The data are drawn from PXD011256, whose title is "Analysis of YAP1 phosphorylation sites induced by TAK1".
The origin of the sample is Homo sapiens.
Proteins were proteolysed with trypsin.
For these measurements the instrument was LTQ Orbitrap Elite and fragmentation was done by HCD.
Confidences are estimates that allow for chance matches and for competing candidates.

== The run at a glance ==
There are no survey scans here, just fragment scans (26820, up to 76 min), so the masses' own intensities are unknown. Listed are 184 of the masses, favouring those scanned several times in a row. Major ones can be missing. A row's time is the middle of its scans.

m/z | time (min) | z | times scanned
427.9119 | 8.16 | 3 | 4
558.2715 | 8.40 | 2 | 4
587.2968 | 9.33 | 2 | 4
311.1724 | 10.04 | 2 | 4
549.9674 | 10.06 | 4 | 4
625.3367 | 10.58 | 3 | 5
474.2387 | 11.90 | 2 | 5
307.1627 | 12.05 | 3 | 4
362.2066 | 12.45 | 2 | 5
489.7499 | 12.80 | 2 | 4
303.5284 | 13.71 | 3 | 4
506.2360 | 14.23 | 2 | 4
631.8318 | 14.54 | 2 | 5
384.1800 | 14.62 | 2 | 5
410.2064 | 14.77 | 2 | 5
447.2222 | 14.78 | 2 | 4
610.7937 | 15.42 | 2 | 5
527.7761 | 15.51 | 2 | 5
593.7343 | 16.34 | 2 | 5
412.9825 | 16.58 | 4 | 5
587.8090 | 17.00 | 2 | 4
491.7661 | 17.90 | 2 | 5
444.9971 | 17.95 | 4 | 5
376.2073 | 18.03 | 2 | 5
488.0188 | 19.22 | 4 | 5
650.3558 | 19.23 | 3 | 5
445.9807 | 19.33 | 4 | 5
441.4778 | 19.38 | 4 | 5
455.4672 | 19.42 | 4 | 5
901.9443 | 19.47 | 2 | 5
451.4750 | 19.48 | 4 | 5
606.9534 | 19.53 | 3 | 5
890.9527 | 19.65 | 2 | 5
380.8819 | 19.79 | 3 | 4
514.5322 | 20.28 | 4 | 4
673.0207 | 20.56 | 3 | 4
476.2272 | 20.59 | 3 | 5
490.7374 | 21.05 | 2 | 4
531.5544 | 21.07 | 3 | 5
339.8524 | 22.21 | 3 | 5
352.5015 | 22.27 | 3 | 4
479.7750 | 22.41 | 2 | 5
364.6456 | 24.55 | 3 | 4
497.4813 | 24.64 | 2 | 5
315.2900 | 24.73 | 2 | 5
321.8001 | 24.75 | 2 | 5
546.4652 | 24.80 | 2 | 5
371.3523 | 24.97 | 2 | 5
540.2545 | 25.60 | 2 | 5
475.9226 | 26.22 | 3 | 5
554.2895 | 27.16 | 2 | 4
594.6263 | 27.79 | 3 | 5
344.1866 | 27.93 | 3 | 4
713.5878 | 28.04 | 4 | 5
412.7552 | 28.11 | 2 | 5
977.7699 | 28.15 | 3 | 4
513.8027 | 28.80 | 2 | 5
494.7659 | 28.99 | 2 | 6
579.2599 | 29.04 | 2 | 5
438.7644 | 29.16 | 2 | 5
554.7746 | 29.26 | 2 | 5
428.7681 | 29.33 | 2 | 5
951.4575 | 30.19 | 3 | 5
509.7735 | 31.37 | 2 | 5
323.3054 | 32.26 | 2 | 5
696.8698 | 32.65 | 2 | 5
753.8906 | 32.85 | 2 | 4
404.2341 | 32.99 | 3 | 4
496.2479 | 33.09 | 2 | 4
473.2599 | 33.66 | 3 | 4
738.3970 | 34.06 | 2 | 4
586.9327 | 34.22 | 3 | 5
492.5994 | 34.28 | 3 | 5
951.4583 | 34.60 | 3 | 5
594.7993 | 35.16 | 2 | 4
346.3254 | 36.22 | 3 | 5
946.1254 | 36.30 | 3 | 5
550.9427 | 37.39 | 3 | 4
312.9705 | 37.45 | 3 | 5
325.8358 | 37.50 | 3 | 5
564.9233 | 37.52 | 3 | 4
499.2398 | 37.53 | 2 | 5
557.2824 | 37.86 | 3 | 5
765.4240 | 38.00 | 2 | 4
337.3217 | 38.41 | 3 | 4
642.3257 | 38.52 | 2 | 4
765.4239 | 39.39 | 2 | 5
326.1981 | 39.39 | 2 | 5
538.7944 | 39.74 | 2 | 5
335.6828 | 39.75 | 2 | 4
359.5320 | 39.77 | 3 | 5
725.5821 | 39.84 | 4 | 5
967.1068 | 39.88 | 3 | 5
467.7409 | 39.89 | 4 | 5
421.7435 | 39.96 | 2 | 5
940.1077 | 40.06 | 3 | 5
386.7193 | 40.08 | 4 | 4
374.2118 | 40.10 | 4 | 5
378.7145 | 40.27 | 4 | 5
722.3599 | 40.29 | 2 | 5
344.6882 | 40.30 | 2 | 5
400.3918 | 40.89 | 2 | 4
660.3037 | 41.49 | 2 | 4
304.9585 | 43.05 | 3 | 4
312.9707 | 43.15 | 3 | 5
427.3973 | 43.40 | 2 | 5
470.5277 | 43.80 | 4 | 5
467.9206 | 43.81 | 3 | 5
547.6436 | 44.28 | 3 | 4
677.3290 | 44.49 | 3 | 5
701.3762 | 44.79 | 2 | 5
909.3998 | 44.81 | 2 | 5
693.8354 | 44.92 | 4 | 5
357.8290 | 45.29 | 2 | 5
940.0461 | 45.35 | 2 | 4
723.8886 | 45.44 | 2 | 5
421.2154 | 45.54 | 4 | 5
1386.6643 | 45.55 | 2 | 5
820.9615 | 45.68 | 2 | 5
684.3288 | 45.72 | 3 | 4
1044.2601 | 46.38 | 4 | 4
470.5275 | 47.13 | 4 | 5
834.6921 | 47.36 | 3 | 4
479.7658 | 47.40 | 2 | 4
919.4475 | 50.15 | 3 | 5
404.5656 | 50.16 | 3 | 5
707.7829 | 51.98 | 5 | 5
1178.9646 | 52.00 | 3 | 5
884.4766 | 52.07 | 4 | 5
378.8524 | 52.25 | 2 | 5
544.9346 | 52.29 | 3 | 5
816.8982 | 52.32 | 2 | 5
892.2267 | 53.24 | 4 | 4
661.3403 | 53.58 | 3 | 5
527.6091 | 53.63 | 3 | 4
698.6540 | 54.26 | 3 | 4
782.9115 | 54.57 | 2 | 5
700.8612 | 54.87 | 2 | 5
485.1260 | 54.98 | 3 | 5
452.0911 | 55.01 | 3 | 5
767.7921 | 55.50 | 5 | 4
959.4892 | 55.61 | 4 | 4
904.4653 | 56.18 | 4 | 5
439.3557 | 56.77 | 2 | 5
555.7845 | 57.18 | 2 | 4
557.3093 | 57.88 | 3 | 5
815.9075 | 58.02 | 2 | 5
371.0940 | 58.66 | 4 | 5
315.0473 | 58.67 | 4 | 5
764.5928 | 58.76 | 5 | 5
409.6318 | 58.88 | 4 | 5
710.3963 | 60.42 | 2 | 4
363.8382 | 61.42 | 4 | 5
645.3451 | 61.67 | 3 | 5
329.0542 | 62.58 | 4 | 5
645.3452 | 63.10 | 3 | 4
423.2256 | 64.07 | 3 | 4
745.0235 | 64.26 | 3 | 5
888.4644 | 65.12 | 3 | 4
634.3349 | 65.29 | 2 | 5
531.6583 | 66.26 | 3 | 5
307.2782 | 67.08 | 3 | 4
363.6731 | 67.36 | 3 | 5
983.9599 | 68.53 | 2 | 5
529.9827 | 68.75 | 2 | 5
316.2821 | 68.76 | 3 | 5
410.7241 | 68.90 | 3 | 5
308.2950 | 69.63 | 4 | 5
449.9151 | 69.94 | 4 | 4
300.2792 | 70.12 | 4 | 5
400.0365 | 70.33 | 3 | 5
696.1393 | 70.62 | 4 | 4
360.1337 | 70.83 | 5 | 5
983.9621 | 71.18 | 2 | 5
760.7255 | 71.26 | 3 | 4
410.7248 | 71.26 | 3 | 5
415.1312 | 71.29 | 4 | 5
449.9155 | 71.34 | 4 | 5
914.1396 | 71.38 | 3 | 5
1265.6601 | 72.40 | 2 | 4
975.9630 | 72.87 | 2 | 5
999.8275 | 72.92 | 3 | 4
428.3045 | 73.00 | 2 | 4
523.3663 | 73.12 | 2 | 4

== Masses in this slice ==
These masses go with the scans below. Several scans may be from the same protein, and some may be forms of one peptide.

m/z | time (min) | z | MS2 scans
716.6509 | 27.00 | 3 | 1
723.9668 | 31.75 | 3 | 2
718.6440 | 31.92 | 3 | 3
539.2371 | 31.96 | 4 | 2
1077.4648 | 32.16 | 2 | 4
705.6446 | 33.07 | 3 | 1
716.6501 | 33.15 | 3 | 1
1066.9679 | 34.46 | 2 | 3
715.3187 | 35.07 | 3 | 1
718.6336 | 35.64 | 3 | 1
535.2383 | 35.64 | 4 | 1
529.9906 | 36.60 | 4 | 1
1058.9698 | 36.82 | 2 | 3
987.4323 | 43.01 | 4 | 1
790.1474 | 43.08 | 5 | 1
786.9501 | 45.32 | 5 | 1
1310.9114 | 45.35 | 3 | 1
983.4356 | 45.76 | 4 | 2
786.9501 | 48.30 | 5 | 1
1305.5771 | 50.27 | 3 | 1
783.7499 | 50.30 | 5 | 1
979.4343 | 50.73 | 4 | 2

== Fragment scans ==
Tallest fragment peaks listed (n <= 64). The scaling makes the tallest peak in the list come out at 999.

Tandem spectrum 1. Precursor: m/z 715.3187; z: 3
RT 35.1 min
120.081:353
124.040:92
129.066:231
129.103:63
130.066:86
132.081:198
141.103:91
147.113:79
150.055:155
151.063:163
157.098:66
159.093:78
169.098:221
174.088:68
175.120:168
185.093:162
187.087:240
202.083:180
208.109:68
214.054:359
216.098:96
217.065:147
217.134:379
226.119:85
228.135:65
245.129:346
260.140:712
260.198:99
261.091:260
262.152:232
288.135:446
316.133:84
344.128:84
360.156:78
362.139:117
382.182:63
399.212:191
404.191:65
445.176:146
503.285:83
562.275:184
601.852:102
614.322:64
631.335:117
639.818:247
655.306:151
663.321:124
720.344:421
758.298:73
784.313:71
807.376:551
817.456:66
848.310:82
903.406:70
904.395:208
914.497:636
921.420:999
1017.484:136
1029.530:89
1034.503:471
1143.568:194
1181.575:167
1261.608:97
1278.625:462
Annotated peaks: y1 = 175.120; y2 = 262.152; y3 = 399.212; y4 = 562.275; y5 = 663.321; y6 = 720.344; y7 = 807.376; y7²⁺ = 404.191; y8 = 921.420; y9 = 1034.503; y10 = 1181.575; y11 = 1278.625; y11²⁺ = 639.818; b2 = 261.091; b3 = 362.139; y3-NH3 = 382.182; y8-H2O = 903.406; y8-NH3 = 904.395; y9-NH3 = 1017.484; y11-NH3 = 1261.608; b3-H2O = 344.128; b4-H2O = 445.176; b8-H2O = 848.310; int NS-CO = 174.088; int NS = 202.083; int TN = 216.098; int PF-CO = 217.134; int LN = 228.135; int PF = 245.129; int DPF = 360.156; immonium F = 120.081
Likeliest peptide: [+27.9949]-TMTTNSSDPFLNSGTYHSR [85%]
Source protein: Transcriptional coactivator YAP1 (YAP1, P46937)

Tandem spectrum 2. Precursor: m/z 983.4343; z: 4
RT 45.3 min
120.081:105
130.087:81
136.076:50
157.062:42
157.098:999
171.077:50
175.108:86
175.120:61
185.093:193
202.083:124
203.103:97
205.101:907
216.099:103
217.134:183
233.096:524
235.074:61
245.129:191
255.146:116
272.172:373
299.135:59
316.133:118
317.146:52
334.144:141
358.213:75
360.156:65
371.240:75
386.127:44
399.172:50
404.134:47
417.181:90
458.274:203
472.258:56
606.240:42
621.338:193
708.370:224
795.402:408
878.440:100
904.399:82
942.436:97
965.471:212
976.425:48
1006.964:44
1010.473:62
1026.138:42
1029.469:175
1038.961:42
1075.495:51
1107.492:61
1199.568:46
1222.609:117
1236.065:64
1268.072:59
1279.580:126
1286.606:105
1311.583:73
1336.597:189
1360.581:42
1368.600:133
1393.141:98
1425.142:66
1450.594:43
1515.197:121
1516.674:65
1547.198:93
Annotated peaks: y1 = 175.120; y2 = 272.172; y3 = 371.240; y4 = 458.274; y5 = 621.338; y6 = 708.370; y7 = 795.402; y8 = 942.436; y9 = 1029.469; y11 = 1199.568; y12 = 1286.606; y19²⁺ = 1038.961; y20²⁺ = 1107.492; y24²⁺ = 1311.583; y25²⁺ = 1368.600; y26²⁺ = 1425.142; y28²⁺ = 1547.198; b2 = 233.096; b3 = 334.144; y2-NH3 = 255.146; y8-CH4SO = 878.440; y9-CH4SO = 965.471; y12-CH4SO = 1222.609; y19-CH4SO²⁺ = 1006.964; y20-CH4SO²⁺ = 1075.495; y24-CH4SO²⁺ = 1279.580; y25-CH4SO²⁺ = 1336.597; y26-CH4SO²⁺ = 1393.141; y28-CH4SO²⁺ = 1515.197; b3-H2O = 316.133; b4-H2O = 417.181; a2 = 205.101; int TT-CO = 175.108; int TT-H2O = 185.093; int NS = 202.083; int TT = 203.103; int TN = 216.099; int PF-CO = 217.134; int SM[+15.9949] = 235.074; int PF = 245.129; int TTN-H2O = 299.135; int TTN = 317.146; int PFL = 358.213; int DPF = 360.156; int PFLN = 472.258; immonium F = 120.081; immonium Y = 136.076
Likeliest peptide: TMTTNSSDPFLNSGTYHSRDESTDSGLSM[+15.9949]SSYSVPR [99%]
Source protein: Transcriptional coactivator YAP1 (YAP1, P46937)

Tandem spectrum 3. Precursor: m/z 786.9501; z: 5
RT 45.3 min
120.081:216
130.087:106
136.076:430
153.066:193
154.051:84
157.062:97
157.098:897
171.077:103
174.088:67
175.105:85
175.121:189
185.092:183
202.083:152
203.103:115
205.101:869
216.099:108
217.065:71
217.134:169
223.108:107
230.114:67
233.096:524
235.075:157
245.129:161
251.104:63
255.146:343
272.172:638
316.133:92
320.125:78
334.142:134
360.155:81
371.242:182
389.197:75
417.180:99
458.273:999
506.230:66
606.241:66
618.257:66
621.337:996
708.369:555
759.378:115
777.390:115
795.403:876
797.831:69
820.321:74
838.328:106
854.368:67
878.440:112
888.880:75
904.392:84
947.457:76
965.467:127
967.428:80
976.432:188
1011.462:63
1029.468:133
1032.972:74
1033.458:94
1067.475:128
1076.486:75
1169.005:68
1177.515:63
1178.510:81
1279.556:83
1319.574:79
Same neutral mass as scan 2, at another charge and at about the same time. Shared peaks include scan 2's y1, y2, y3, y4, y5, y6, y7 and y9.
Annotated peaks: y1 = 175.121; y2 = 272.172; y3 = 371.242; y4 = 458.273; y5 = 621.337; y6 = 708.369; y7 = 795.403; y9 = 1029.468; b2 = 233.096; b3 = 334.142; b8 = 838.328; y2-NH3 = 255.146; y7-H2O = 777.390; y7-H2O²⁺ = 389.197; y8-CH4SO = 878.440; y9-CH4SO = 965.467; y9-H2O = 1011.462; y9-H2O²⁺ = 506.230; b3-H2O = 316.133; b4-H2O = 417.180; b6-H2O = 618.257; b8-H2O = 820.321; b11-H2O = 1177.515; b11-NH3 = 1178.510; a2 = 205.101; int NS-CO = 174.088; int TT-H2O = 185.092; int NS = 202.083; int TT = 203.103; int TN = 216.099; int SM[+15.9949]-H2O = 217.065; int PF-CO = 217.134; int SY-CO = 223.108; int SM[+15.9949] = 235.075; int PF = 245.129; int SY = 251.104; int DPF = 360.155; immonium F = 120.081; immonium Y = 136.076
Likeliest peptide: TMTTNSSDPFLNSGTYHSRDESTDSGLSM[+15.9949]SSYSVPR [90%]
Source protein: Transcriptional coactivator YAP1 (YAP1, P46937)

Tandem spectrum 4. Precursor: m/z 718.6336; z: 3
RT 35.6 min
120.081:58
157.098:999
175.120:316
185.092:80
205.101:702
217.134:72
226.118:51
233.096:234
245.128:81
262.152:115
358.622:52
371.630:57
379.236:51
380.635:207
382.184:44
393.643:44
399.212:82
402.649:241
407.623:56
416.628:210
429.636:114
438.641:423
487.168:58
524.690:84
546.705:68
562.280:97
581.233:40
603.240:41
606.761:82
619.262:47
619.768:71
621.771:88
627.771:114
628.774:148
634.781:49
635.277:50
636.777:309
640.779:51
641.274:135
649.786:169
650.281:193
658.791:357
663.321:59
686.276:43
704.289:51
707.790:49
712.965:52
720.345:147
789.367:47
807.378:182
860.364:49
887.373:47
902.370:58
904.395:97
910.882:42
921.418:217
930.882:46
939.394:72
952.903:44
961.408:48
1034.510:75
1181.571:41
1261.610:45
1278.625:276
Relative to scan 1, this peptide measures about 9.94 Da heavier. Recurring here: scan 1's y4, y5, y6, y7, y8, y9, y10 and y11.
Annotated peaks: y1 = 175.120; y2 = 262.152; y3 = 399.212; y4 = 562.280; y5 = 663.321; y6 = 720.345; y7 = 807.378; y8 = 921.418; y9 = 1034.510; y10 = 1181.571; y11 = 1278.625; y15²⁺ = 860.364; y16²⁺ = 910.882; y17²⁺ = 961.408; y17³⁺ = 641.274; b2 = 233.096; y2-NH3 = 245.128; y3-NH3 = 382.184; y7-H2O = 789.367; y8-NH3 = 904.395; y11-NH3 = 1261.610; y12-NH3²⁺ = 707.790; y16-NH3²⁺ = 902.370; y17-NH3²⁺ = 952.903; a2 = 205.101; precursor-NH3³⁺ = 712.965; immonium F = 120.081
Likeliest peptide: TMTTNSSDPFLNSGTYHSR + a calcium ion in place of two protons (+37.947 Da) (site open) [90%]
Source protein: Transcriptional coactivator YAP1 (YAP1, P46937)

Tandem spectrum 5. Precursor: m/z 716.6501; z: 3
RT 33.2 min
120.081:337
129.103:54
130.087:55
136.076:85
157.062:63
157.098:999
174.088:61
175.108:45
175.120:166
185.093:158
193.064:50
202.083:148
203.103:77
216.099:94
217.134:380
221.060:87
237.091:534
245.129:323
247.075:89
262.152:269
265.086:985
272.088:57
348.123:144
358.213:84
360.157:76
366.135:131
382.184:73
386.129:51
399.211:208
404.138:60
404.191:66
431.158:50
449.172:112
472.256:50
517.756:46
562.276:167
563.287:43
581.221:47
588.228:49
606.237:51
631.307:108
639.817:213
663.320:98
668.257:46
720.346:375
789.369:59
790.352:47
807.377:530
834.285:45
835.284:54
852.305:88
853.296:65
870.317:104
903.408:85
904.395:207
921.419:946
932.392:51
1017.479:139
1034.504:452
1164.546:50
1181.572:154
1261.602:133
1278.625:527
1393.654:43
Against scan 1, the neutral mass is about 3.99 Da heavier. Shared peaks include that scan's y6, y7, y7²⁺, y8, y9, y10, y11 and y11²⁺. Moved by the same mass: scan 1's b2 to 265.086, b3 to 366.135.
Annotated peaks: y1 = 175.120; y2 = 262.152; y3 = 399.211; y4 = 562.276; y5 = 663.320; y6 = 720.346; y7 = 807.377; y7²⁺ = 404.191; y8 = 921.419; y9 = 1034.504; y9²⁺ = 517.756; y10 = 1181.572; y11 = 1278.625; y11²⁺ = 639.817; y12 = 1393.654; b2 = 265.086; b3 = 366.135; b5 = 581.221; b6 = 668.257; b8 = 870.317; y3-NH3 = 382.184; y7-H2O = 789.369; y7-NH3 = 790.352; y8-H2O = 903.408; y8-NH3 = 904.395; y9-NH3 = 1017.479; y10-NH3 = 1164.546; y11-NH3 = 1261.602; y11-NH3²⁺ = 631.307; b2-H2O = 247.075; b3-H2O = 348.123; b4-H2O = 449.172; b8-H2O = 852.305; b8-NH3 = 853.296; a2 = 237.091; int NS-CO = 174.088; int TT-CO = 175.108; int TT-H2O = 185.093; int NS = 202.083; int TT = 203.103; int TN = 216.099; int PF-CO = 217.134; int PF = 245.129; int PFL = 358.213; int DPF = 360.157; int PFLN = 472.256; immonium F = 120.081; immonium Y = 136.076
Likeliest peptide: TM[+31.9898]TTNSSDPFLNSGTYHSR [90%]
Source protein: Transcriptional coactivator YAP1 (YAP1, P46937)

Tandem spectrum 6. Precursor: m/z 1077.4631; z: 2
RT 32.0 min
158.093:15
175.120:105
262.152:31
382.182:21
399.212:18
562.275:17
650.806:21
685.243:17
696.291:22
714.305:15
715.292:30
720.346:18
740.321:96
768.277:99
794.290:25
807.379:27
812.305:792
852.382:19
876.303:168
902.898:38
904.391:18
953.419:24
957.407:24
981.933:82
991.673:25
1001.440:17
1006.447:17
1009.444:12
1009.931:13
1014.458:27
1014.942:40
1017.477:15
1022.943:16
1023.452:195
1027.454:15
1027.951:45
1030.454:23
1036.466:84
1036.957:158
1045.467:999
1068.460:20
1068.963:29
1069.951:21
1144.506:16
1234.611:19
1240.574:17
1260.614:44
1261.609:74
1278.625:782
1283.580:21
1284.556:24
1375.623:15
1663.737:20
The same neutral mass as scan 4, at another charge, but 4 min earlier. A modification may sit on another residue here, which would move the fragments between the two sites. Shared peaks include that scan's y1, y2, y3, y4, y6, y7 and y11.
Annotated peaks: y1 = 175.120; y2 = 262.152; y3 = 399.212; y4 = 562.275; y6 = 720.346; y7 = 807.379; y11 = 1278.625; y15²⁺ = 852.382; y16²⁺ = 902.898; y17²⁺ = 953.419; b8 = 876.303; y1-NH3 = 158.093; y3-NH3 = 382.182; y8-NH3 = 904.391; y9-NH3 = 1017.477; y11-H2O = 1260.614; y11-NH3 = 1261.609; b8-CH4SO = 812.305; precursor-CH4SO²⁺ = 1045.467; precursor-H2O²⁺ = 1068.460; precursor-NH3²⁺ = 1068.963
Likeliest peptide: TM[+15.9949]TTNSSDPFLNSGTYHSR plus a sodium ion in place of a proton (+21.982 Da), site not determined [90%]
Source protein: Transcriptional coactivator YAP1 (YAP1, P46937)

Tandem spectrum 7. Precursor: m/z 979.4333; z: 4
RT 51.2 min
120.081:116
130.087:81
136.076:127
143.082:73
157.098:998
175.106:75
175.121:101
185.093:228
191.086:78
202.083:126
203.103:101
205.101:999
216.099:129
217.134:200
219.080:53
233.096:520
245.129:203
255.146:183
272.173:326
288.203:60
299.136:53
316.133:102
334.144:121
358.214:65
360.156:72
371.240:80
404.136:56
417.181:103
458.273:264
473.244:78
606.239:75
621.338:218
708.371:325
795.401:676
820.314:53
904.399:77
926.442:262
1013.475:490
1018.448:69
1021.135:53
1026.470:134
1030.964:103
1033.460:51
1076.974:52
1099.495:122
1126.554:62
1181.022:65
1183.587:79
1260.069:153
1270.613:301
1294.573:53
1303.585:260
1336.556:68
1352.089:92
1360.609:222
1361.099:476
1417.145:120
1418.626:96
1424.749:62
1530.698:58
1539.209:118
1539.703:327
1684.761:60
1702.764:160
Compared with scan 2, the neutral mass is about 16.00 Da lighter. Shared peaks include scan 2's b3, y1, y2, y3, y4, y5, y6 and y7. Moved by the same mass, divided by the ion's charge: that scan's y8 to 926.442, y9 to 1013.475, y11 to 1183.587, y12 to 1270.613, y19²⁺ to 1030.964.
Annotated peaks: y1 = 175.121; y2 = 272.173; y3 = 371.240; y4 = 458.273; y5 = 621.338; y6 = 708.371; y7 = 795.401; y8 = 926.442; y9 = 1013.475; y10 = 1126.554; y11 = 1183.587; y12 = 1270.613; y16 = 1702.764; y19²⁺ = 1030.964; y20²⁺ = 1099.495; y21²⁺ = 1181.022; y23²⁺ = 1260.069; y24²⁺ = 1303.585; y25²⁺ = 1360.609; y26²⁺ = 1417.145; y28²⁺ = 1539.209; y28³⁺ = 1026.470; b2 = 233.096; b3 = 334.144; y2-NH3 = 255.146; y16-H2O = 1684.761; y24-H2O²⁺ = 1294.573; y25-NH3²⁺ = 1352.089; y28-NH3²⁺ = 1530.698; b3-H2O = 316.133; b4-H2O = 417.181; b8-H2O = 820.314; a2 = 205.101; int TT-CO = 175.106; int TT-H2O = 185.093; int SM-CO = 191.086; int NS = 202.083; int TT = 203.103; int TN = 216.099; int PF-CO = 217.134; int SM = 219.080; int PF = 245.129; int PFL = 358.214; int DPF = 360.156; int DPFL = 473.244; immonium F = 120.081; immonium Y = 136.076; y28²⁺ 13C = 1539.703
Likeliest peptide: TMTTNSSDPFLNSGTYHSRDESTDSGLSMSSYSVPR [99%]
Source protein: Transcriptional coactivator YAP1 (YAP1, P46937)

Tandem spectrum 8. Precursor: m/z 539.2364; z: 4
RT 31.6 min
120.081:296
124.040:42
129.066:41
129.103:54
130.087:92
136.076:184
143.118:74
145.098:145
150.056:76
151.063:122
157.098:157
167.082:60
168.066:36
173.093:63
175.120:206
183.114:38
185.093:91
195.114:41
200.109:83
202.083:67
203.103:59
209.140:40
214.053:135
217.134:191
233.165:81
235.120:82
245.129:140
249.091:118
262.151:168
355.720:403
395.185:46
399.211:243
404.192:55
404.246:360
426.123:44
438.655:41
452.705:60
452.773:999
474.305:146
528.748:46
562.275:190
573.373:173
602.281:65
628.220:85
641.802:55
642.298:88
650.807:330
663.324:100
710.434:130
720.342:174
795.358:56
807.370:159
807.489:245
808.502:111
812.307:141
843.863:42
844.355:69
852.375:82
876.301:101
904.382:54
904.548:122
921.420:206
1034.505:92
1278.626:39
The same neutral mass as scan 6, at another charge and at about the same time. The peaks in common include that scan's y1, y2, y3, y4, y6, y7, y11 and y15²⁺.
Annotated peaks: y1 = 175.120; y2 = 262.151; y3 = 399.211; y3²⁺ = 200.109; y4 = 562.275; y5 = 663.324; y6 = 720.342; y7 = 807.370; y7²⁺ = 404.192; y8 = 921.420; y9 = 1034.505; y11 = 1278.626; y14²⁺ = 795.358; y15²⁺ = 852.375; b2 = 249.091; b8 = 876.301; y7-H2O²⁺ = 395.185; y8-NH3²⁺ = 452.705; y15-NH3²⁺ = 843.863; b2-CH4SO = 185.093; b8-CH4SO = 812.307; int NSSD[+21.9819] = 426.123; immonium F = 120.081; immonium Y = 136.076
Likeliest peptide: TM[+15.9949]TTNSSDPFLNSGTYHSR with a sodium ion in place of a proton (+21.982 Da) (unlocalised) [90%]
Source protein: Transcriptional coactivator YAP1 (YAP1, P46937)

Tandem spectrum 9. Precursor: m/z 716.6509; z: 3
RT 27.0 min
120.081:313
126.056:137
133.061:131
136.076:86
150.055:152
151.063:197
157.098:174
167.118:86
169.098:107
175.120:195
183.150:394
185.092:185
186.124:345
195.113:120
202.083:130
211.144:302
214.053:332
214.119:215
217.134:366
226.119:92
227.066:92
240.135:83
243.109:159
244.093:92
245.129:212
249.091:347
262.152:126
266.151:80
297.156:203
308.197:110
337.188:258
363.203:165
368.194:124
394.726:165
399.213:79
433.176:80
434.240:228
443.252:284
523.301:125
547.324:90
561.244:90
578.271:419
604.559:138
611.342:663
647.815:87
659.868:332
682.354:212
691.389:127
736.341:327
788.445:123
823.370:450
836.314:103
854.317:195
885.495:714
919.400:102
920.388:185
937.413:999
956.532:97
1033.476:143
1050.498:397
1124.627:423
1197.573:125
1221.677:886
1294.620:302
Against scan 8, this peptide measures about 5.99 Da lighter. The peaks in common include scan 8's b2, y1 and y2.
Annotated peaks: y1 = 175.120; y2 = 262.152; y4 = 578.271; y6 = 736.341; y7 = 823.370; y8 = 937.413; y9 = 1050.498; y10 = 1197.573; y11 = 1294.620; y11²⁺ = 647.815; b2 = 249.091; b8 = 854.317; y2-NH3 = 245.129; y4-NH3 = 561.244; y8-H2O = 919.400; y8-NH3 = 920.388; y9-NH3 = 1033.476; b2-CH4SO = 185.092; b4-H2O = 433.176; b8-H2O = 836.314; immonium F = 120.081; immonium Y = 136.076
Likeliest peptide: TM[+15.9949]TTNSSDPFLNSGTYH[+15.9949]SR [55%]
Source protein: Transcriptional coactivator YAP1 (YAP1, P46937), if the peptide is right

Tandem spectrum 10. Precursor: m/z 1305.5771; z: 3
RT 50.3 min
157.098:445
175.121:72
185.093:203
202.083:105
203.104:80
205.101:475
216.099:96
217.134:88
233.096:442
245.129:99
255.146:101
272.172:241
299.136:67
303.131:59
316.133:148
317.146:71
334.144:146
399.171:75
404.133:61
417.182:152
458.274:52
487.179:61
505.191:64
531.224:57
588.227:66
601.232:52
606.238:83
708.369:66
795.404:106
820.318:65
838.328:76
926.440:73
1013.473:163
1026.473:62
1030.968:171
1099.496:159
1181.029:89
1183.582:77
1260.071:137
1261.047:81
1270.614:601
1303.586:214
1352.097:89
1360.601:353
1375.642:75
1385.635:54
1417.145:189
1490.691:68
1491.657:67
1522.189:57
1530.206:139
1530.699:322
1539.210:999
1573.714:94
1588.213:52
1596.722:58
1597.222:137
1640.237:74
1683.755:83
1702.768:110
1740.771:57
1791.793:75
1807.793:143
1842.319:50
Same neutral mass as scan 7, in a different charge state. Shared peaks include that scan's y19²⁺, y20²⁺, y21²⁺, y23²⁺, y24²⁺, y25²⁺, y26²⁺ and y28²⁺.
Annotated peaks: y1 = 175.121; y2 = 272.172; y4 = 458.274; y6 = 708.369; y7 = 795.404; y8 = 926.440; y9 = 1013.473; y11 = 1183.582; y12 = 1270.614; y13 = 1385.635; y15 = 1573.714; y16 = 1702.768; y19²⁺ = 1030.968; y20²⁺ = 1099.496; y21²⁺ = 1181.029; y23²⁺ = 1260.071; y24²⁺ = 1303.586; y25²⁺ = 1360.601; y26²⁺ = 1417.145; y27²⁺ = 1490.691; y28²⁺ = 1539.210; y29²⁺ = 1596.722; y30²⁺ = 1640.237; y31²⁺ = 1683.755; y32²⁺ = 1740.771; b2 = 233.096; b3 = 334.144; b8 = 838.328; y2-NH3 = 255.146; y25-NH3²⁺ = 1352.097; y28-H2O²⁺ = 1530.206; y28-NH3²⁺ = 1530.699; y29-NH3²⁺ = 1588.213; b3-H2O = 316.133; b4-H2O = 417.182; b5-H2O = 531.224; b8-H2O = 820.318; a2 = 205.101; int TT-H2O = 185.093; int NS = 202.083; int TT = 203.104; int TN = 216.099; int PF-CO = 217.134; int PF = 245.129; int TTN-H2O = 299.136; int TNS = 303.131; int TTN = 317.146; y29²⁺ 13C = 1597.222
Likeliest peptide: TMTTNSSDPFLNSGTYHSRDESTDSGLSMSSYSVPR [99%]
Source protein: Transcriptional coactivator YAP1 (YAP1, P46937)

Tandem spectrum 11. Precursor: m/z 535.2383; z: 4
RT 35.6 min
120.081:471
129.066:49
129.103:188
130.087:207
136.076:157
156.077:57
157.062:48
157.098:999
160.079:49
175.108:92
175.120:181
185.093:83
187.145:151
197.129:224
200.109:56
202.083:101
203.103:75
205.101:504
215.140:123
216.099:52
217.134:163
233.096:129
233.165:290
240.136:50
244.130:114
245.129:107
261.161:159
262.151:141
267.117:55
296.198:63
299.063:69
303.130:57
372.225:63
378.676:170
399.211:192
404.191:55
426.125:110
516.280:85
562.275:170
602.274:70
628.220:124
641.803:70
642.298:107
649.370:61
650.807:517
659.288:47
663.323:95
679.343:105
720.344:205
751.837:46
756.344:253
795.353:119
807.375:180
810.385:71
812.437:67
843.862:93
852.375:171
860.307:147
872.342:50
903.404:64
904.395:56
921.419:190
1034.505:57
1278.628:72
Compared with scan 6, this peptide measures about 15.99 Da lighter. Shared peaks include scan 6's y1, y2, y3, y4, y6, y7, y11 and y15²⁺. Moved by the same mass: scan 6's b8 to 860.307.
Annotated peaks: y1 = 175.120; y2 = 262.151; y3 = 399.211; y3²⁺ = 200.109; y4 = 562.275; y5 = 663.323; y6 = 720.344; y7 = 807.375; y7²⁺ = 404.191; y8 = 921.419; y9 = 1034.505; y11 = 1278.628; y13²⁺ = 751.837; y14²⁺ = 795.353; y15²⁺ = 852.375; y16³⁺ = 602.274; b2 = 233.096; b8 = 860.307; y8-H2O = 903.404; y8-NH3 = 904.395; y15-NH3²⁺ = 843.862; a2 = 205.101; int TT-CO = 175.108; int TT-H2O = 185.093; int NS = 202.083; int TT = 203.103; int TN = 216.099; int PF-CO = 217.134; int FL-CO = 233.165; int PF = 245.129; int FL = 261.161; int TNS = 303.130; int NSSD[+21.9819] = 426.125; immonium F = 120.081; immonium Y = 136.076
Likeliest peptide: TMTTNSSDPFLNSGTYHSR and a sodium ion in place of a proton (+21.982 Da), position not fixed by the fragments [90%]
Source protein: Transcriptional coactivator YAP1 (YAP1, P46937)

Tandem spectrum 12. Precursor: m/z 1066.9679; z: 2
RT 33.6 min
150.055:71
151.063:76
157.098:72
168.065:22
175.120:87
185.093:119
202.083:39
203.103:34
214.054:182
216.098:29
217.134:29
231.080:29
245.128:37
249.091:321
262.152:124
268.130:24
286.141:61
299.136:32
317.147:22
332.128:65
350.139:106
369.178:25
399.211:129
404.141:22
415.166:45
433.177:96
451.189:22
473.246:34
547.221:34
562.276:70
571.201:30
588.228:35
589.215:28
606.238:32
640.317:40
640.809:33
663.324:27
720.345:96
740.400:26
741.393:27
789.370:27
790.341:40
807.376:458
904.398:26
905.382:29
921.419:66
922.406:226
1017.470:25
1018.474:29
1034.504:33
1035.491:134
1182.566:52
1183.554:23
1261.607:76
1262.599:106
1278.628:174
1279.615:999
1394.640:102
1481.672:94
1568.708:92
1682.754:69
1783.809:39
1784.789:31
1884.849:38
Against scan 6, this peptide measures about 20.99 Da lighter. Shared peaks include scan 6's y1, y2, y3, y4, y6 and y7.
Annotated peaks: y1 = 175.120; y2 = 262.152; y3 = 399.211; y4 = 562.276; y5 = 663.324; y6 = 720.345; y7 = 807.376; y8 = 922.406; y9 = 1035.491; y10 = 1182.566; y11 = 1279.615; y11²⁺ = 640.317; y12 = 1394.640; y13 = 1481.672; y14 = 1568.708; y15 = 1682.754; y16 = 1783.809; y17 = 1884.849; b2 = 249.091; b3 = 350.139; b4 = 451.189; y2-NH3 = 245.128; y7-H2O = 789.370; y7-NH3 = 790.341; y8-H2O = 904.398; y8-NH3 = 905.382; y9-H2O = 1017.470; y9-NH3 = 1018.474; y11-H2O = 1261.607; y11-NH3 = 1262.599; b2-CH4SO = 185.093; b2-H2O = 231.080; b3-CH4SO = 286.141; b3-H2O = 332.128; b4-H2O = 433.177; b5-H2O = 547.221; int NS = 202.083; int TT = 203.103; int TN = 216.098; int TTN-H2O = 299.136; int TTN = 317.147; int NSSD = 404.141
Likeliest peptide: TM[+15.9949]TTNSSDPFLN[+0.9840]SGTYHSR [99%]
Source protein: Transcriptional coactivator YAP1 (YAP1, P46937)

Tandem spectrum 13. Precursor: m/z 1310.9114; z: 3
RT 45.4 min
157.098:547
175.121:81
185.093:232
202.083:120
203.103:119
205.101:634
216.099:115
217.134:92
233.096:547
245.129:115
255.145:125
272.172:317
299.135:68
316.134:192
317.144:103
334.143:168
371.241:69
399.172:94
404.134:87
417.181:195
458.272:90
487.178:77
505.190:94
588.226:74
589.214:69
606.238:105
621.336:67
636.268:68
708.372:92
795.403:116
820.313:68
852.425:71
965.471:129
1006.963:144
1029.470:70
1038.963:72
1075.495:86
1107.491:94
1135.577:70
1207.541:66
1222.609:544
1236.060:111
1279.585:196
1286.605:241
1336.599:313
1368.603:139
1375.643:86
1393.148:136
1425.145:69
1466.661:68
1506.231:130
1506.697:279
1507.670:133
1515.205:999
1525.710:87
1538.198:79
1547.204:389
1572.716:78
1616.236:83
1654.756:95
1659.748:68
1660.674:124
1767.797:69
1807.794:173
Same neutral mass as scan 3, at another charge and at about the same time. Shared peaks include that scan's y1, y2, y3, y4, y5, y6, y7 and y9.
Annotated peaks: y1 = 175.121; y2 = 272.172; y3 = 371.241; y4 = 458.272; y5 = 621.336; y6 = 708.372; y7 = 795.403; y9 = 1029.470; y12 = 1286.605; y19²⁺ = 1038.963; y20²⁺ = 1107.491; y25²⁺ = 1368.603; y26²⁺ = 1425.145; y28²⁺ = 1547.204; b2 = 233.096; b3 = 334.143; b6 = 636.268; y2-NH3 = 255.145; y9-CH4SO = 965.471; y11-CH4SO = 1135.577; y12-CH4SO = 1222.609; y15-CH4SO = 1525.710; y16-CH4SO = 1654.756; y19-CH4SO²⁺ = 1006.963; y20-CH4SO²⁺ = 1075.495; y25-CH4SO²⁺ = 1336.599; y26-CH4SO²⁺ = 1393.148; y28-CH4SO²⁺ = 1515.205; y28-H2O²⁺ = 1538.198; b3-H2O = 316.134; b4-H2O = 417.181; b8-H2O = 820.313; a2 = 205.101; int TTN-H2O = 299.135; int TTN = 317.144
Likeliest peptide: TMTTNSSDPFLNSGTYHSRDESTDSGLSM[+15.9949]SSYSVPR [90%]
Source protein: Transcriptional coactivator YAP1 (YAP1, P46937)

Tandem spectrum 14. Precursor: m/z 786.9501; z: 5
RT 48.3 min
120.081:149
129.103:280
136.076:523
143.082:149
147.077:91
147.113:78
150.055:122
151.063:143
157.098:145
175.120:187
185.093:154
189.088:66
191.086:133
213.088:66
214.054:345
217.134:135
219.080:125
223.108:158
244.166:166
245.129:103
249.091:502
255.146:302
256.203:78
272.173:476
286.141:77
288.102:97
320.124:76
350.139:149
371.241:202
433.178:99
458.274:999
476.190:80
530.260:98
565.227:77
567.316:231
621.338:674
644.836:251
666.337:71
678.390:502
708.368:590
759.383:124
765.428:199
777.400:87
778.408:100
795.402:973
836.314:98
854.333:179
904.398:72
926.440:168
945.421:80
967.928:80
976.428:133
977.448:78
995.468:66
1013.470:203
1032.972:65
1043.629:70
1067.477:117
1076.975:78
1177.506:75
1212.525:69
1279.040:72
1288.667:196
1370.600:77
Same precursor as scan 3, but 3 min later. A modification may sit on another residue here, which would move the fragments between the two sites. The peaks in common include that scan's y1, y2, y3, y4, y5, y6 and y7.
Annotated peaks: y1 = 175.120; y2 = 272.173; y3 = 371.241; y4 = 458.274; y5 = 621.338; y6 = 708.368; y7 = 795.402; y8 = 926.440; y9 = 1013.470; b2 = 249.091; b3 = 350.139; b5 = 565.227; y2-NH3 = 255.146; y9-H2O = 995.468; b2-CH4SO = 185.093; b3-CH4SO = 286.141; b4-H2O = 433.178; b8-H2O = 836.314; int ST = 189.088; int SM-CO = 191.086; int DP = 213.088; int PF-CO = 217.134; int SM = 219.080; int PF = 245.129; immonium F = 120.081; immonium Y = 136.076
Likeliest peptide: TM[+15.9949]TTNSSDPFLNSGTYHSRDESTDSGLSMSSYSVPR [90%]
Source protein: Transcriptional coactivator YAP1 (YAP1, P46937)

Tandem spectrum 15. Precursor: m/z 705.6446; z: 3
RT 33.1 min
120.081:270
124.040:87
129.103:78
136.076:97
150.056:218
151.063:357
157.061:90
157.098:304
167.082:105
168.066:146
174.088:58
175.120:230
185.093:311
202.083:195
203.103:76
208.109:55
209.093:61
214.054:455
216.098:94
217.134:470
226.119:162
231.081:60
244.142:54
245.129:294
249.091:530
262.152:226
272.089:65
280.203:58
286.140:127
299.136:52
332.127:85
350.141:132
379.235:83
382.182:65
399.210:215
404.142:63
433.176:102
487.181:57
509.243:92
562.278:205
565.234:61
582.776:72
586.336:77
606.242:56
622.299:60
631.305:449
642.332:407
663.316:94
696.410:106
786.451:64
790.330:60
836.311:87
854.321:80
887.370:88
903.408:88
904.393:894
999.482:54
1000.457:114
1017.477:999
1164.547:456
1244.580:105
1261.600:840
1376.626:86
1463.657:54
Against scan 12, this peptide measures about 18.01 Da lighter. Recurring here: that scan's b2, b3, y1, y2, y3, y4 and y5. Moved by the same mass, divided by the ion's charge: scan 12's y8 to 904.393, y9 to 1017.477, y10 to 1164.547, y11 to 1261.600, y11²⁺ to 631.305.
Annotated peaks: y1 = 175.120; y2 = 262.152; y3 = 399.210; y4 = 562.278; y5 = 663.316; y8 = 904.393; y9 = 1017.477; y9²⁺ = 509.243; y10 = 1164.547; y10²⁺ = 582.776; y11 = 1261.600; y11²⁺ = 631.305; y12 = 1376.626; y13 = 1463.657; b2 = 249.091; b3 = 350.141; b5 = 565.234; b8 = 854.321; y2-H2O = 244.142; y3-NH3 = 382.182; y8-NH3 = 887.370; y9-NH3 = 1000.457; y11-NH3 = 1244.580; y11-H2O²⁺ = 622.299; b2-CH4SO = 185.093; b2-H2O = 231.081; b3-CH4SO = 286.140; b3-H2O = 332.127; b4-H2O = 433.176; b8-H2O = 836.311; int NS-CO = 174.088; int NS = 202.083; int TT = 203.103; int TN = 216.098; int PF-CO = 217.134; int PF = 245.129; int NSSD = 404.142; immonium F = 120.081; immonium Y = 136.076
Likeliest peptide: TM[+15.9949]TTNSSDPFLN[-17.0265]SGTYHSR [70%]
Source protein: Transcriptional coactivator YAP1 (YAP1, P46937), if the peptide is right

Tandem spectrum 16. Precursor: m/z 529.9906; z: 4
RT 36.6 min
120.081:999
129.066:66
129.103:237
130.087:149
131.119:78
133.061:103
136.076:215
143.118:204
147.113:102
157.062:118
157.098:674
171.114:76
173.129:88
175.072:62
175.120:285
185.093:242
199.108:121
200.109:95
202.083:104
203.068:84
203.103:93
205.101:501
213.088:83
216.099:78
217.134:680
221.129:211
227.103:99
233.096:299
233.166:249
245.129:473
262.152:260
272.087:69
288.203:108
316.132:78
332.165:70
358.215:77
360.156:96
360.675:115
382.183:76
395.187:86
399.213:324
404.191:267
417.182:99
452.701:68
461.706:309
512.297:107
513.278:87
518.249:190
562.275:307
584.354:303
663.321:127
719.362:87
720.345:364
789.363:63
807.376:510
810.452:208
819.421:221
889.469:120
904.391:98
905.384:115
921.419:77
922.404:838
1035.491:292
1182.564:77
Relative to scan 12, this peptide measures about 15.99 Da lighter. Recurring here: that scan's y3, y4, y5, y6, y7, y8, y9 and y10. Moved by the same mass: scan 12's b2 to 233.096.
Annotated peaks: y1 = 175.120; y2 = 262.152; y3 = 399.213; y3²⁺ = 200.109; y4 = 562.275; y5 = 663.321; y5²⁺ = 332.165; y6 = 720.345; y6²⁺ = 360.675; y7 = 807.376; y7²⁺ = 404.191; y8 = 922.404; y8²⁺ = 461.706; y9 = 1035.491; y9²⁺ = 518.249; y10 = 1182.564; b2 = 233.096; y3-NH3 = 382.183; y7-H2O = 789.363; y7-H2O²⁺ = 395.187; y8-H2O = 904.391; y8-NH3 = 905.384; y8-H2O²⁺ = 452.701; b3-H2O = 316.132; b4-H2O = 417.182; a2 = 205.101; int SS-H2O = 157.062; int SS = 175.072; int DP-CO = 185.093; int NS = 202.083; int SD = 203.068; int TT = 203.103; int DP = 213.088; int TN = 216.099; int PF-CO = 217.134; int PF = 245.129; int PFL = 358.215; int DPF = 360.156; immonium F = 120.081; immonium Y = 136.076
Likeliest peptide: TMTTNSSDPFLN[+0.9840]SGTYHSR [99%]
Source protein: Transcriptional coactivator YAP1 (YAP1, P46937)

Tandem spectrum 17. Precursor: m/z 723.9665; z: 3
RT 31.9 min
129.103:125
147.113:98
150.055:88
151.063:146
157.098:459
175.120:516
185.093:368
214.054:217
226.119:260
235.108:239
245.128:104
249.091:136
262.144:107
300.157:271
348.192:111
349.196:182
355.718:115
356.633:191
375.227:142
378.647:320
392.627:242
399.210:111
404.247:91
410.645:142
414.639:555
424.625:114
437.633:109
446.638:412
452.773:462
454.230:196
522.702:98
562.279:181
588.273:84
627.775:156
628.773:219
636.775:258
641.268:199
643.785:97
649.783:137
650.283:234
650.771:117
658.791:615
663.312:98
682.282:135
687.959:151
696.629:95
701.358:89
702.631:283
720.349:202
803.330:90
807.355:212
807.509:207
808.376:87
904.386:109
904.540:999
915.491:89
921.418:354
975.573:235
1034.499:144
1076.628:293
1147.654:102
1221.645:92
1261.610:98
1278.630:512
Relative to scan 4, this peptide measures about 16.00 Da heavier. Recurring here: scan 4's y3, y4, y5, y6, y8, y9, y11 and y17³⁺. Moved by the same mass: scan 4's b2 to 249.091.
Annotated peaks: y1 = 175.120; y3 = 399.210; y4 = 562.279; y5 = 663.312; y6 = 720.349; y8 = 921.418; y9 = 1034.499; y11 = 1278.630; y14²⁺ = 803.330; y17³⁺ = 641.268; b2 = 249.091; y2-NH3 = 245.128; y8-NH3 = 904.386; y11-NH3 = 1261.610; b2-CH4SO = 185.093; precursor-CH4SO³⁺ = 702.631
Likeliest peptide: TM[+15.9949]TTNSSDPFLNSGTYHSR with a calcium ion in place of two protons (+37.947 Da); the site is not settled [90%]
Source protein: Transcriptional coactivator YAP1 (YAP1, P46937)

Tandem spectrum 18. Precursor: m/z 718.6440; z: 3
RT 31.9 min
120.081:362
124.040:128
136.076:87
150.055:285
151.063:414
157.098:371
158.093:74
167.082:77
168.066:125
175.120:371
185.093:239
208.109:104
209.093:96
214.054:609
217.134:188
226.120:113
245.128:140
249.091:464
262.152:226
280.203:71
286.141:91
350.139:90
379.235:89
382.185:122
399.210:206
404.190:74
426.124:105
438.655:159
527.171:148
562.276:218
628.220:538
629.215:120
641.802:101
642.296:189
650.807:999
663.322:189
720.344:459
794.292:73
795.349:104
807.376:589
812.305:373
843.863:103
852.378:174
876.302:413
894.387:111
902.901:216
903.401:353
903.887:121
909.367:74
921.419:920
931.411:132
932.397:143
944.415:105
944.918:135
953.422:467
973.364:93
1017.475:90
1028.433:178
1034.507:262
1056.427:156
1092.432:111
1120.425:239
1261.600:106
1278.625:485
The same neutral mass as scan 6, at another charge and at about the same time. The peaks in common include that scan's y3, y4, y6, y7, y11, y15²⁺, y16²⁺ and y17²⁺.
Annotated peaks: y1 = 175.120; y2 = 262.152; y3 = 399.210; y4 = 562.276; y5 = 663.322; y6 = 720.344; y7 = 807.376; y7²⁺ = 404.190; y8 = 921.419; y9 = 1034.507; y11 = 1278.625; y14²⁺ = 795.349; y15²⁺ = 852.378; y16²⁺ = 902.901; y17²⁺ = 953.422; b2 = 249.091; b3 = 350.139; b8 = 876.302; b9 = 973.364; b10 = 1120.425; y1-NH3 = 158.093; y2-NH3 = 245.128; y3-NH3 = 382.185; y8-H2O = 903.401; y9-NH3 = 1017.475; y11-NH3 = 1261.600; y15-NH3²⁺ = 843.863; y16-NH3²⁺ = 894.387; y17-H2O²⁺ = 944.415; y17-NH3²⁺ = 944.918; b2-CH4SO = 185.093; b3-CH4SO = 286.141; b8-CH4SO = 812.305; b10-CH4SO = 1056.427; a10 = 1092.432; int NSSD[+21.9819] = 426.124; immonium F = 120.081; immonium Y = 136.076
Likeliest peptide: TM[+15.9949]TTNSSDPFLNSGTYHSR and a sodium ion in place of a proton (+21.982 Da), position not fixed by the fragments [90%]
Source protein: Transcriptional coactivator YAP1 (YAP1, P46937)

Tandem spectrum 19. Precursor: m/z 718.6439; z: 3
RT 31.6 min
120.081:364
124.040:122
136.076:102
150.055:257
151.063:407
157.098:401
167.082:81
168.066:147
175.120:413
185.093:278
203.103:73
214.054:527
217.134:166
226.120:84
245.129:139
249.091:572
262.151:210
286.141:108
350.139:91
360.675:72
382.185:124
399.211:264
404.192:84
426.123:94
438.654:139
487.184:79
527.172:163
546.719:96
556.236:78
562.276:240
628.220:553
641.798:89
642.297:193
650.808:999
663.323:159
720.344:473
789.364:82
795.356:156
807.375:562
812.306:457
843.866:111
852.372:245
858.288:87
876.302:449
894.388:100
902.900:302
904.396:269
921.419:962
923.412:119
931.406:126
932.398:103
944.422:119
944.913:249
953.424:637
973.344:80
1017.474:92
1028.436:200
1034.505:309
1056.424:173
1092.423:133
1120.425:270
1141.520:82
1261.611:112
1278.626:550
Same precursor as scan 18 and at about the same time. Shared peaks include scan 18's y7²⁺, y8, y9, y11, y14²⁺, y15²⁺, y16²⁺ and y17²⁺.
Annotated peaks: y1 = 175.120; y2 = 262.151; y3 = 399.211; y4 = 562.276; y5 = 663.323; y6 = 720.344; y6²⁺ = 360.675; y7 = 807.375; y7²⁺ = 404.192; y8 = 921.419; y9 = 1034.505; y11 = 1278.626; y14²⁺ = 795.356; y15²⁺ = 852.372; y16²⁺ = 902.900; y17²⁺ = 953.424; b2 = 249.091; b3 = 350.139; b8 = 876.302; b10 = 1120.425; y3-NH3 = 382.185; y7-H2O = 789.364; y8-NH3 = 904.396; y9-NH3 = 1017.474; y11-NH3 = 1261.611; y15-NH3²⁺ = 843.866; y16-NH3²⁺ = 894.388; y17-H2O²⁺ = 944.422; y17-NH3²⁺ = 944.913; b2-CH4SO = 185.093; b3-CH4SO = 286.141; b8-CH4SO = 812.306; b8-H2O = 858.288; b10-CH4SO = 1056.424; int TT = 203.103; int PF-CO = 217.134; int PF = 245.129; int NSSD[+21.9819] = 426.123; immonium F = 120.081; immonium Y = 136.076
Likeliest peptide: TM[+15.9949]TTNSSDPFLNSGTYHSR, carrying a sodium ion in place of a proton (+21.982 Da) at an undetermined site [90%]
Source protein: Transcriptional coactivator YAP1 (YAP1, P46937)

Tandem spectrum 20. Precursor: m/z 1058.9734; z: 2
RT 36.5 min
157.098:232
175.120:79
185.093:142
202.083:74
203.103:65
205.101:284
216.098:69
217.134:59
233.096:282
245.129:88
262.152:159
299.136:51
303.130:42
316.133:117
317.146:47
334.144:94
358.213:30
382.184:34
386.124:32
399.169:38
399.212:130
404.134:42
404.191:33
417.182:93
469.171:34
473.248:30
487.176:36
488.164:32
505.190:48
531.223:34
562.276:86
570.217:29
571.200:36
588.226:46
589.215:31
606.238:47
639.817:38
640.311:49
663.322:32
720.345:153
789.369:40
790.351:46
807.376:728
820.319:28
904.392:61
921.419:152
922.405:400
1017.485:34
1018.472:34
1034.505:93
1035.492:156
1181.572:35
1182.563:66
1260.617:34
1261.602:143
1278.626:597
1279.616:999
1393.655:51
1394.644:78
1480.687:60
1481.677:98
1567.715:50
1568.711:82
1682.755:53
Same neutral mass as scan 16, at another charge and at about the same time. Recurring here: that scan's y3, y4, y5, y6, y7, y8, y9 and y10.
Annotated peaks: y1 = 175.120; y2 = 262.152; y3 = 399.212; y4 = 562.276; y5 = 663.322; y6 = 720.345; y7 = 807.376; y8 = 922.405; y9 = 1035.492; y10 = 1182.563; y11 = 1279.616; y11²⁺ = 640.311; y12 = 1394.644; y13 = 1481.677; y14 = 1568.711; y15 = 1682.755; b2 = 233.096; b3 = 334.144; y2-NH3 = 245.129; y3-NH3 = 382.184; y7-H2O = 789.369; y7-NH3 = 790.351; y8-H2O = 904.392; y9-H2O = 1017.485; y9-NH3 = 1018.472; y11-H2O = 1261.602; b3-H2O = 316.133; b4-H2O = 417.182; b5-H2O = 531.223; b8-H2O = 820.319; a2 = 205.101; int TT-H2O = 185.093; int NS = 202.083; int TT = 203.103; int TN = 216.098; int TTN-H2O = 299.136; int TNS = 303.130; int TTN = 317.146; int PFL = 358.213
Likeliest peptide: TMTTNSSDPFLN[+0.9840]SGTYHSR [85%]; else TMTTNSSDPFLNSGTYHSR with an M+1 precursor [10%]
Source protein: Transcriptional coactivator YAP1 (YAP1, P46937)

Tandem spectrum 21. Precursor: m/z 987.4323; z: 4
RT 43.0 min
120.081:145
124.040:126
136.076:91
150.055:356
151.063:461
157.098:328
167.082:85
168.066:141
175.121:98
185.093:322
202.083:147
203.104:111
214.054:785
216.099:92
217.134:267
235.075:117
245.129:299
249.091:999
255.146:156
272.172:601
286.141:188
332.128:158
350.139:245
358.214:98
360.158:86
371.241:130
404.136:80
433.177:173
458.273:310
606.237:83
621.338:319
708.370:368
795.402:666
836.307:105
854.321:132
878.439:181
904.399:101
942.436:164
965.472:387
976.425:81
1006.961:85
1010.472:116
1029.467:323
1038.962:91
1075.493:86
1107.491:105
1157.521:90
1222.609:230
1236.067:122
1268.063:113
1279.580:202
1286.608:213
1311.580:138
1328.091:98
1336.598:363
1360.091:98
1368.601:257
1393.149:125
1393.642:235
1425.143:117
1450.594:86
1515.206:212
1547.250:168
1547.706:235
Against scan 3, this peptide measures about 15.99 Da heavier. The peaks in common include scan 3's y1, y2, y3, y4, y5, y6, y7 and y9. Moved by the same mass: that scan's b8 to 854.321.
Annotated peaks: y1 = 175.121; y2 = 272.172; y3 = 371.241; y4 = 458.273; y5 = 621.338; y6 = 708.370; y7 = 795.402; y8 = 942.436; y9 = 1029.467; y12 = 1286.608; y19²⁺ = 1038.962; y20²⁺ = 1107.491; y23²⁺ = 1268.063; y24²⁺ = 1311.580; y25²⁺ = 1368.601; y26²⁺ = 1425.143; b2 = 249.091; b3 = 350.139; b8 = 854.321; y2-NH3 = 255.146; y8-CH4SO = 878.439; y9-CH4SO = 965.472; y12-CH4SO = 1222.609; y19-CH4SO²⁺ = 1006.961; y20-CH4SO²⁺ = 1075.493; y23-CH4SO²⁺ = 1236.067; y24-CH4SO²⁺ = 1279.580; y25-CH4SO²⁺ = 1336.598; y25-NH3²⁺ = 1360.091; y26-CH4SO²⁺ = 1393.149; b2-CH4SO = 185.093; b3-CH4SO = 286.141; b3-H2O = 332.128; b4-H2O = 433.177; b8-H2O = 836.307; int NS = 202.083; int TT = 203.104; int TN = 216.099; int PF-CO = 217.134; int SM[+15.9949] = 235.075; int PF = 245.129; int PFL = 358.214; int DPF = 360.158; immonium F = 120.081; immonium Y = 136.076; y26-CH4SO²⁺ 13C = 1393.642
Likeliest peptide: TM[+15.9949]TTNSSDPFLNSGTYHSRDESTDSGLSM[+15.9949]SSYSVPR [99%]
Source protein: Transcriptional coactivator YAP1 (YAP1, P46937)

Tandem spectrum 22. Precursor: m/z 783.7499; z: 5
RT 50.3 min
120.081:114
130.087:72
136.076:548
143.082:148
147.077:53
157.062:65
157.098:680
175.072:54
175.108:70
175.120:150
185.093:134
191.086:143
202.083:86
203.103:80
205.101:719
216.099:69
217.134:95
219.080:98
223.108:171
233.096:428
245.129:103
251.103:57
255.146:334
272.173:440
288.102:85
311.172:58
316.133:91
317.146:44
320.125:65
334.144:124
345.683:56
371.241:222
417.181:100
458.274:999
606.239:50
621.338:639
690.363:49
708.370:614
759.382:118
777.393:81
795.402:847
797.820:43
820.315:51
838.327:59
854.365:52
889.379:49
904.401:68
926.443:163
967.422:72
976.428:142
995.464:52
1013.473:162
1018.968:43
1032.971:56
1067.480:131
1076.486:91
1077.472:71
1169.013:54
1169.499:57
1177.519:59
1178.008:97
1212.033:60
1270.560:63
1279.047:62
The same neutral mass as scan 10, at another charge and at about the same time. Recurring here: scan 10's b8, y1, y2, y4, y6, y7, y8 and y9.
Annotated peaks: y1 = 175.120; y2 = 272.173; y3 = 371.241; y4 = 458.274; y5 = 621.338; y5²⁺ = 311.172; y6 = 708.370; y7 = 795.402; y8 = 926.443; y9 = 1013.473; b2 = 233.096; b3 = 334.144; b8 = 838.327; y2-NH3 = 255.146; y6-H2O = 690.363; y6-H2O²⁺ = 345.683; y7-H2O = 777.393; y9-H2O = 995.464; b3-H2O = 316.133; b4-H2O = 417.181; b8-H2O = 820.315; b11-H2O = 1177.519; a2 = 205.101; int SS-CO = 147.077; int SS-H2O = 157.062; int SS = 175.072; int TT-CO = 175.108; int TT-H2O = 185.093; int SM-CO = 191.086; int NS = 202.083; int TT = 203.103; int TN = 216.099; int PF-CO = 217.134; int SM = 219.080; int SY-CO = 223.108; int PF = 245.129; int SY = 251.103; int TTN = 317.146; immonium F = 120.081; immonium Y = 136.076
Likeliest peptide: TMTTNSSDPFLNSGTYHSRDESTDSGLSMSSYSVPR [90%]
Source protein: Transcriptional coactivator YAP1 (YAP1, P46937)

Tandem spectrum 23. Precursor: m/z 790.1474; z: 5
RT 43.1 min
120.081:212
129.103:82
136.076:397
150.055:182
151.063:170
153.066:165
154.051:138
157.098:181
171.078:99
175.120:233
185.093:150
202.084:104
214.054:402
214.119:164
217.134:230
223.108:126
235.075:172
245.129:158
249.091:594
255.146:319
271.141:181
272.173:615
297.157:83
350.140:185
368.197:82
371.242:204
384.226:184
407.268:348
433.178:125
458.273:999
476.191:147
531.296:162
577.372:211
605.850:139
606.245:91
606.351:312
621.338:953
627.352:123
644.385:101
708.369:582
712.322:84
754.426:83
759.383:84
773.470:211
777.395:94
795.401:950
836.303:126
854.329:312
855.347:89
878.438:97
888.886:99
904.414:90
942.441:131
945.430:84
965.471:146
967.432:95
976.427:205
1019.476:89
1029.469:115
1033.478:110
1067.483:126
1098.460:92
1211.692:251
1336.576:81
Same neutral mass as scan 21, at another charge and at about the same time. Recurring here: scan 21's y2, y3, y4, y5, y6, y7, y8 and y9.
Annotated peaks: y1 = 175.120; y2 = 272.173; y3 = 371.242; y4 = 458.273; y5 = 621.338; y6 = 708.369; y7 = 795.401; y8 = 942.441; y9 = 1029.469; b2 = 249.091; b3 = 350.140; b8 = 854.329; y2-NH3 = 255.146; y7-H2O = 777.395; y8-CH4SO = 878.438; y9-CH4SO = 965.471; b2-CH4SO = 185.093; b4-H2O = 433.178; b8-H2O = 836.303; int NS = 202.084; int PF-CO = 217.134; int SM[+15.9949] = 235.075; int PF = 245.129; immonium F = 120.081; immonium Y = 136.076
Likeliest peptide: TM[+15.9949]TTNSSDPFLNSGTYHSRDESTDSGLSM[+15.9949]SSYSVPR [90%]
Source protein: Transcriptional coactivator YAP1 (YAP1, P46937)

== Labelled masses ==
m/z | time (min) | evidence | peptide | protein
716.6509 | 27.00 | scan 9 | TM[+15.9949]TTNSSDPFLNSGTYH[+15.9949]SR (uncertain) | YAP1, if the peptide is right
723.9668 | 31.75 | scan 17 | TM[+15.9949]TTNSSDPFLNSGTYHSR and a calcium ion in place of two protons (+37.947 Da), position not fixed by the fragments | YAP1
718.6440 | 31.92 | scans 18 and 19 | TM[+15.9949]TTNSSDPFLNSGTYHSR plus a sodium ion in place of a proton (+21.982 Da), site not determined | YAP1
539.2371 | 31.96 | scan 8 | TM[+15.9949]TTNSSDPFLNSGTYHSR + a sodium ion in place of a proton (+21.982 Da) (site open) | YAP1
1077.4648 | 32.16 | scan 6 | TM[+15.9949]TTNSSDPFLNSGTYHSR with a sodium ion in place of a proton (+21.982 Da); the site is not settled | YAP1
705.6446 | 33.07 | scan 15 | TM[+15.9949]TTNSSDPFLN[-17.0265]SGTYHSR (uncertain) | YAP1, if the peptide is right
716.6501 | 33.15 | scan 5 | TM[+31.9898]TTNSSDPFLNSGTYHSR | YAP1
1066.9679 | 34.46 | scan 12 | TM[+15.9949]TTNSSDPFLN[+0.9840]SGTYHSR | YAP1
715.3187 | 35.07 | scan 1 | [+27.9949]-TMTTNSSDPFLNSGTYHSR | YAP1
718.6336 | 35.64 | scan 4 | TMTTNSSDPFLNSGTYHSR with a calcium ion in place of two protons (+37.947 Da); the site is not settled | YAP1
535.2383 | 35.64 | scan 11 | TMTTNSSDPFLNSGTYHSR and a sodium ion in place of a proton (+21.982 Da), position not fixed by the fragments | YAP1
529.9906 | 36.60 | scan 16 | TMTTNSSDPFLN[+0.9840]SGTYHSR | YAP1
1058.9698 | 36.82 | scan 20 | TMTTNSSDPFLN[+0.9840]SGTYHSR | YAP1
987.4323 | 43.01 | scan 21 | TM[+15.9949]TTNSSDPFLNSGTYHSRDESTDSGLSM[+15.9949]SSYSVPR | YAP1
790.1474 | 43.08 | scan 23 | TM[+15.9949]TTNSSDPFLNSGTYHSRDESTDSGLSM[+15.9949]SSYSVPR | YAP1
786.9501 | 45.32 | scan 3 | TMTTNSSDPFLNSGTYHSRDESTDSGLSM[+15.9949]SSYSVPR | YAP1
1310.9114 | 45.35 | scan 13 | TMTTNSSDPFLNSGTYHSRDESTDSGLSM[+15.9949]SSYSVPR | YAP1
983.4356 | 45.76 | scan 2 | TMTTNSSDPFLNSGTYHSRDESTDSGLSM[+15.9949]SSYSVPR | YAP1
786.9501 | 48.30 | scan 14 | TM[+15.9949]TTNSSDPFLNSGTYHSRDESTDSGLSMSSYSVPR | YAP1
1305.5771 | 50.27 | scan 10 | TMTTNSSDPFLNSGTYHSRDESTDSGLSMSSYSVPR | YAP1
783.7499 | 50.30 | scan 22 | TMTTNSSDPFLNSGTYHSRDESTDSGLSMSSYSVPR | YAP1
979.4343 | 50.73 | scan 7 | TMTTNSSDPFLNSGTYHSRDESTDSGLSMSSYSVPR | YAP1

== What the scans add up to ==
- Scans 1, 2, 3, 4, 5, 6, 7, 8, 10, 11, 12, 13, 14, 16, 17, 18, 19, 20, 21, 22 and 23: 2 peptides of Transcriptional coactivator YAP1 (YAP1, P46937). These scans cover residues 376-411 of its 504 residues. Scans 9 and 15 may belong here too.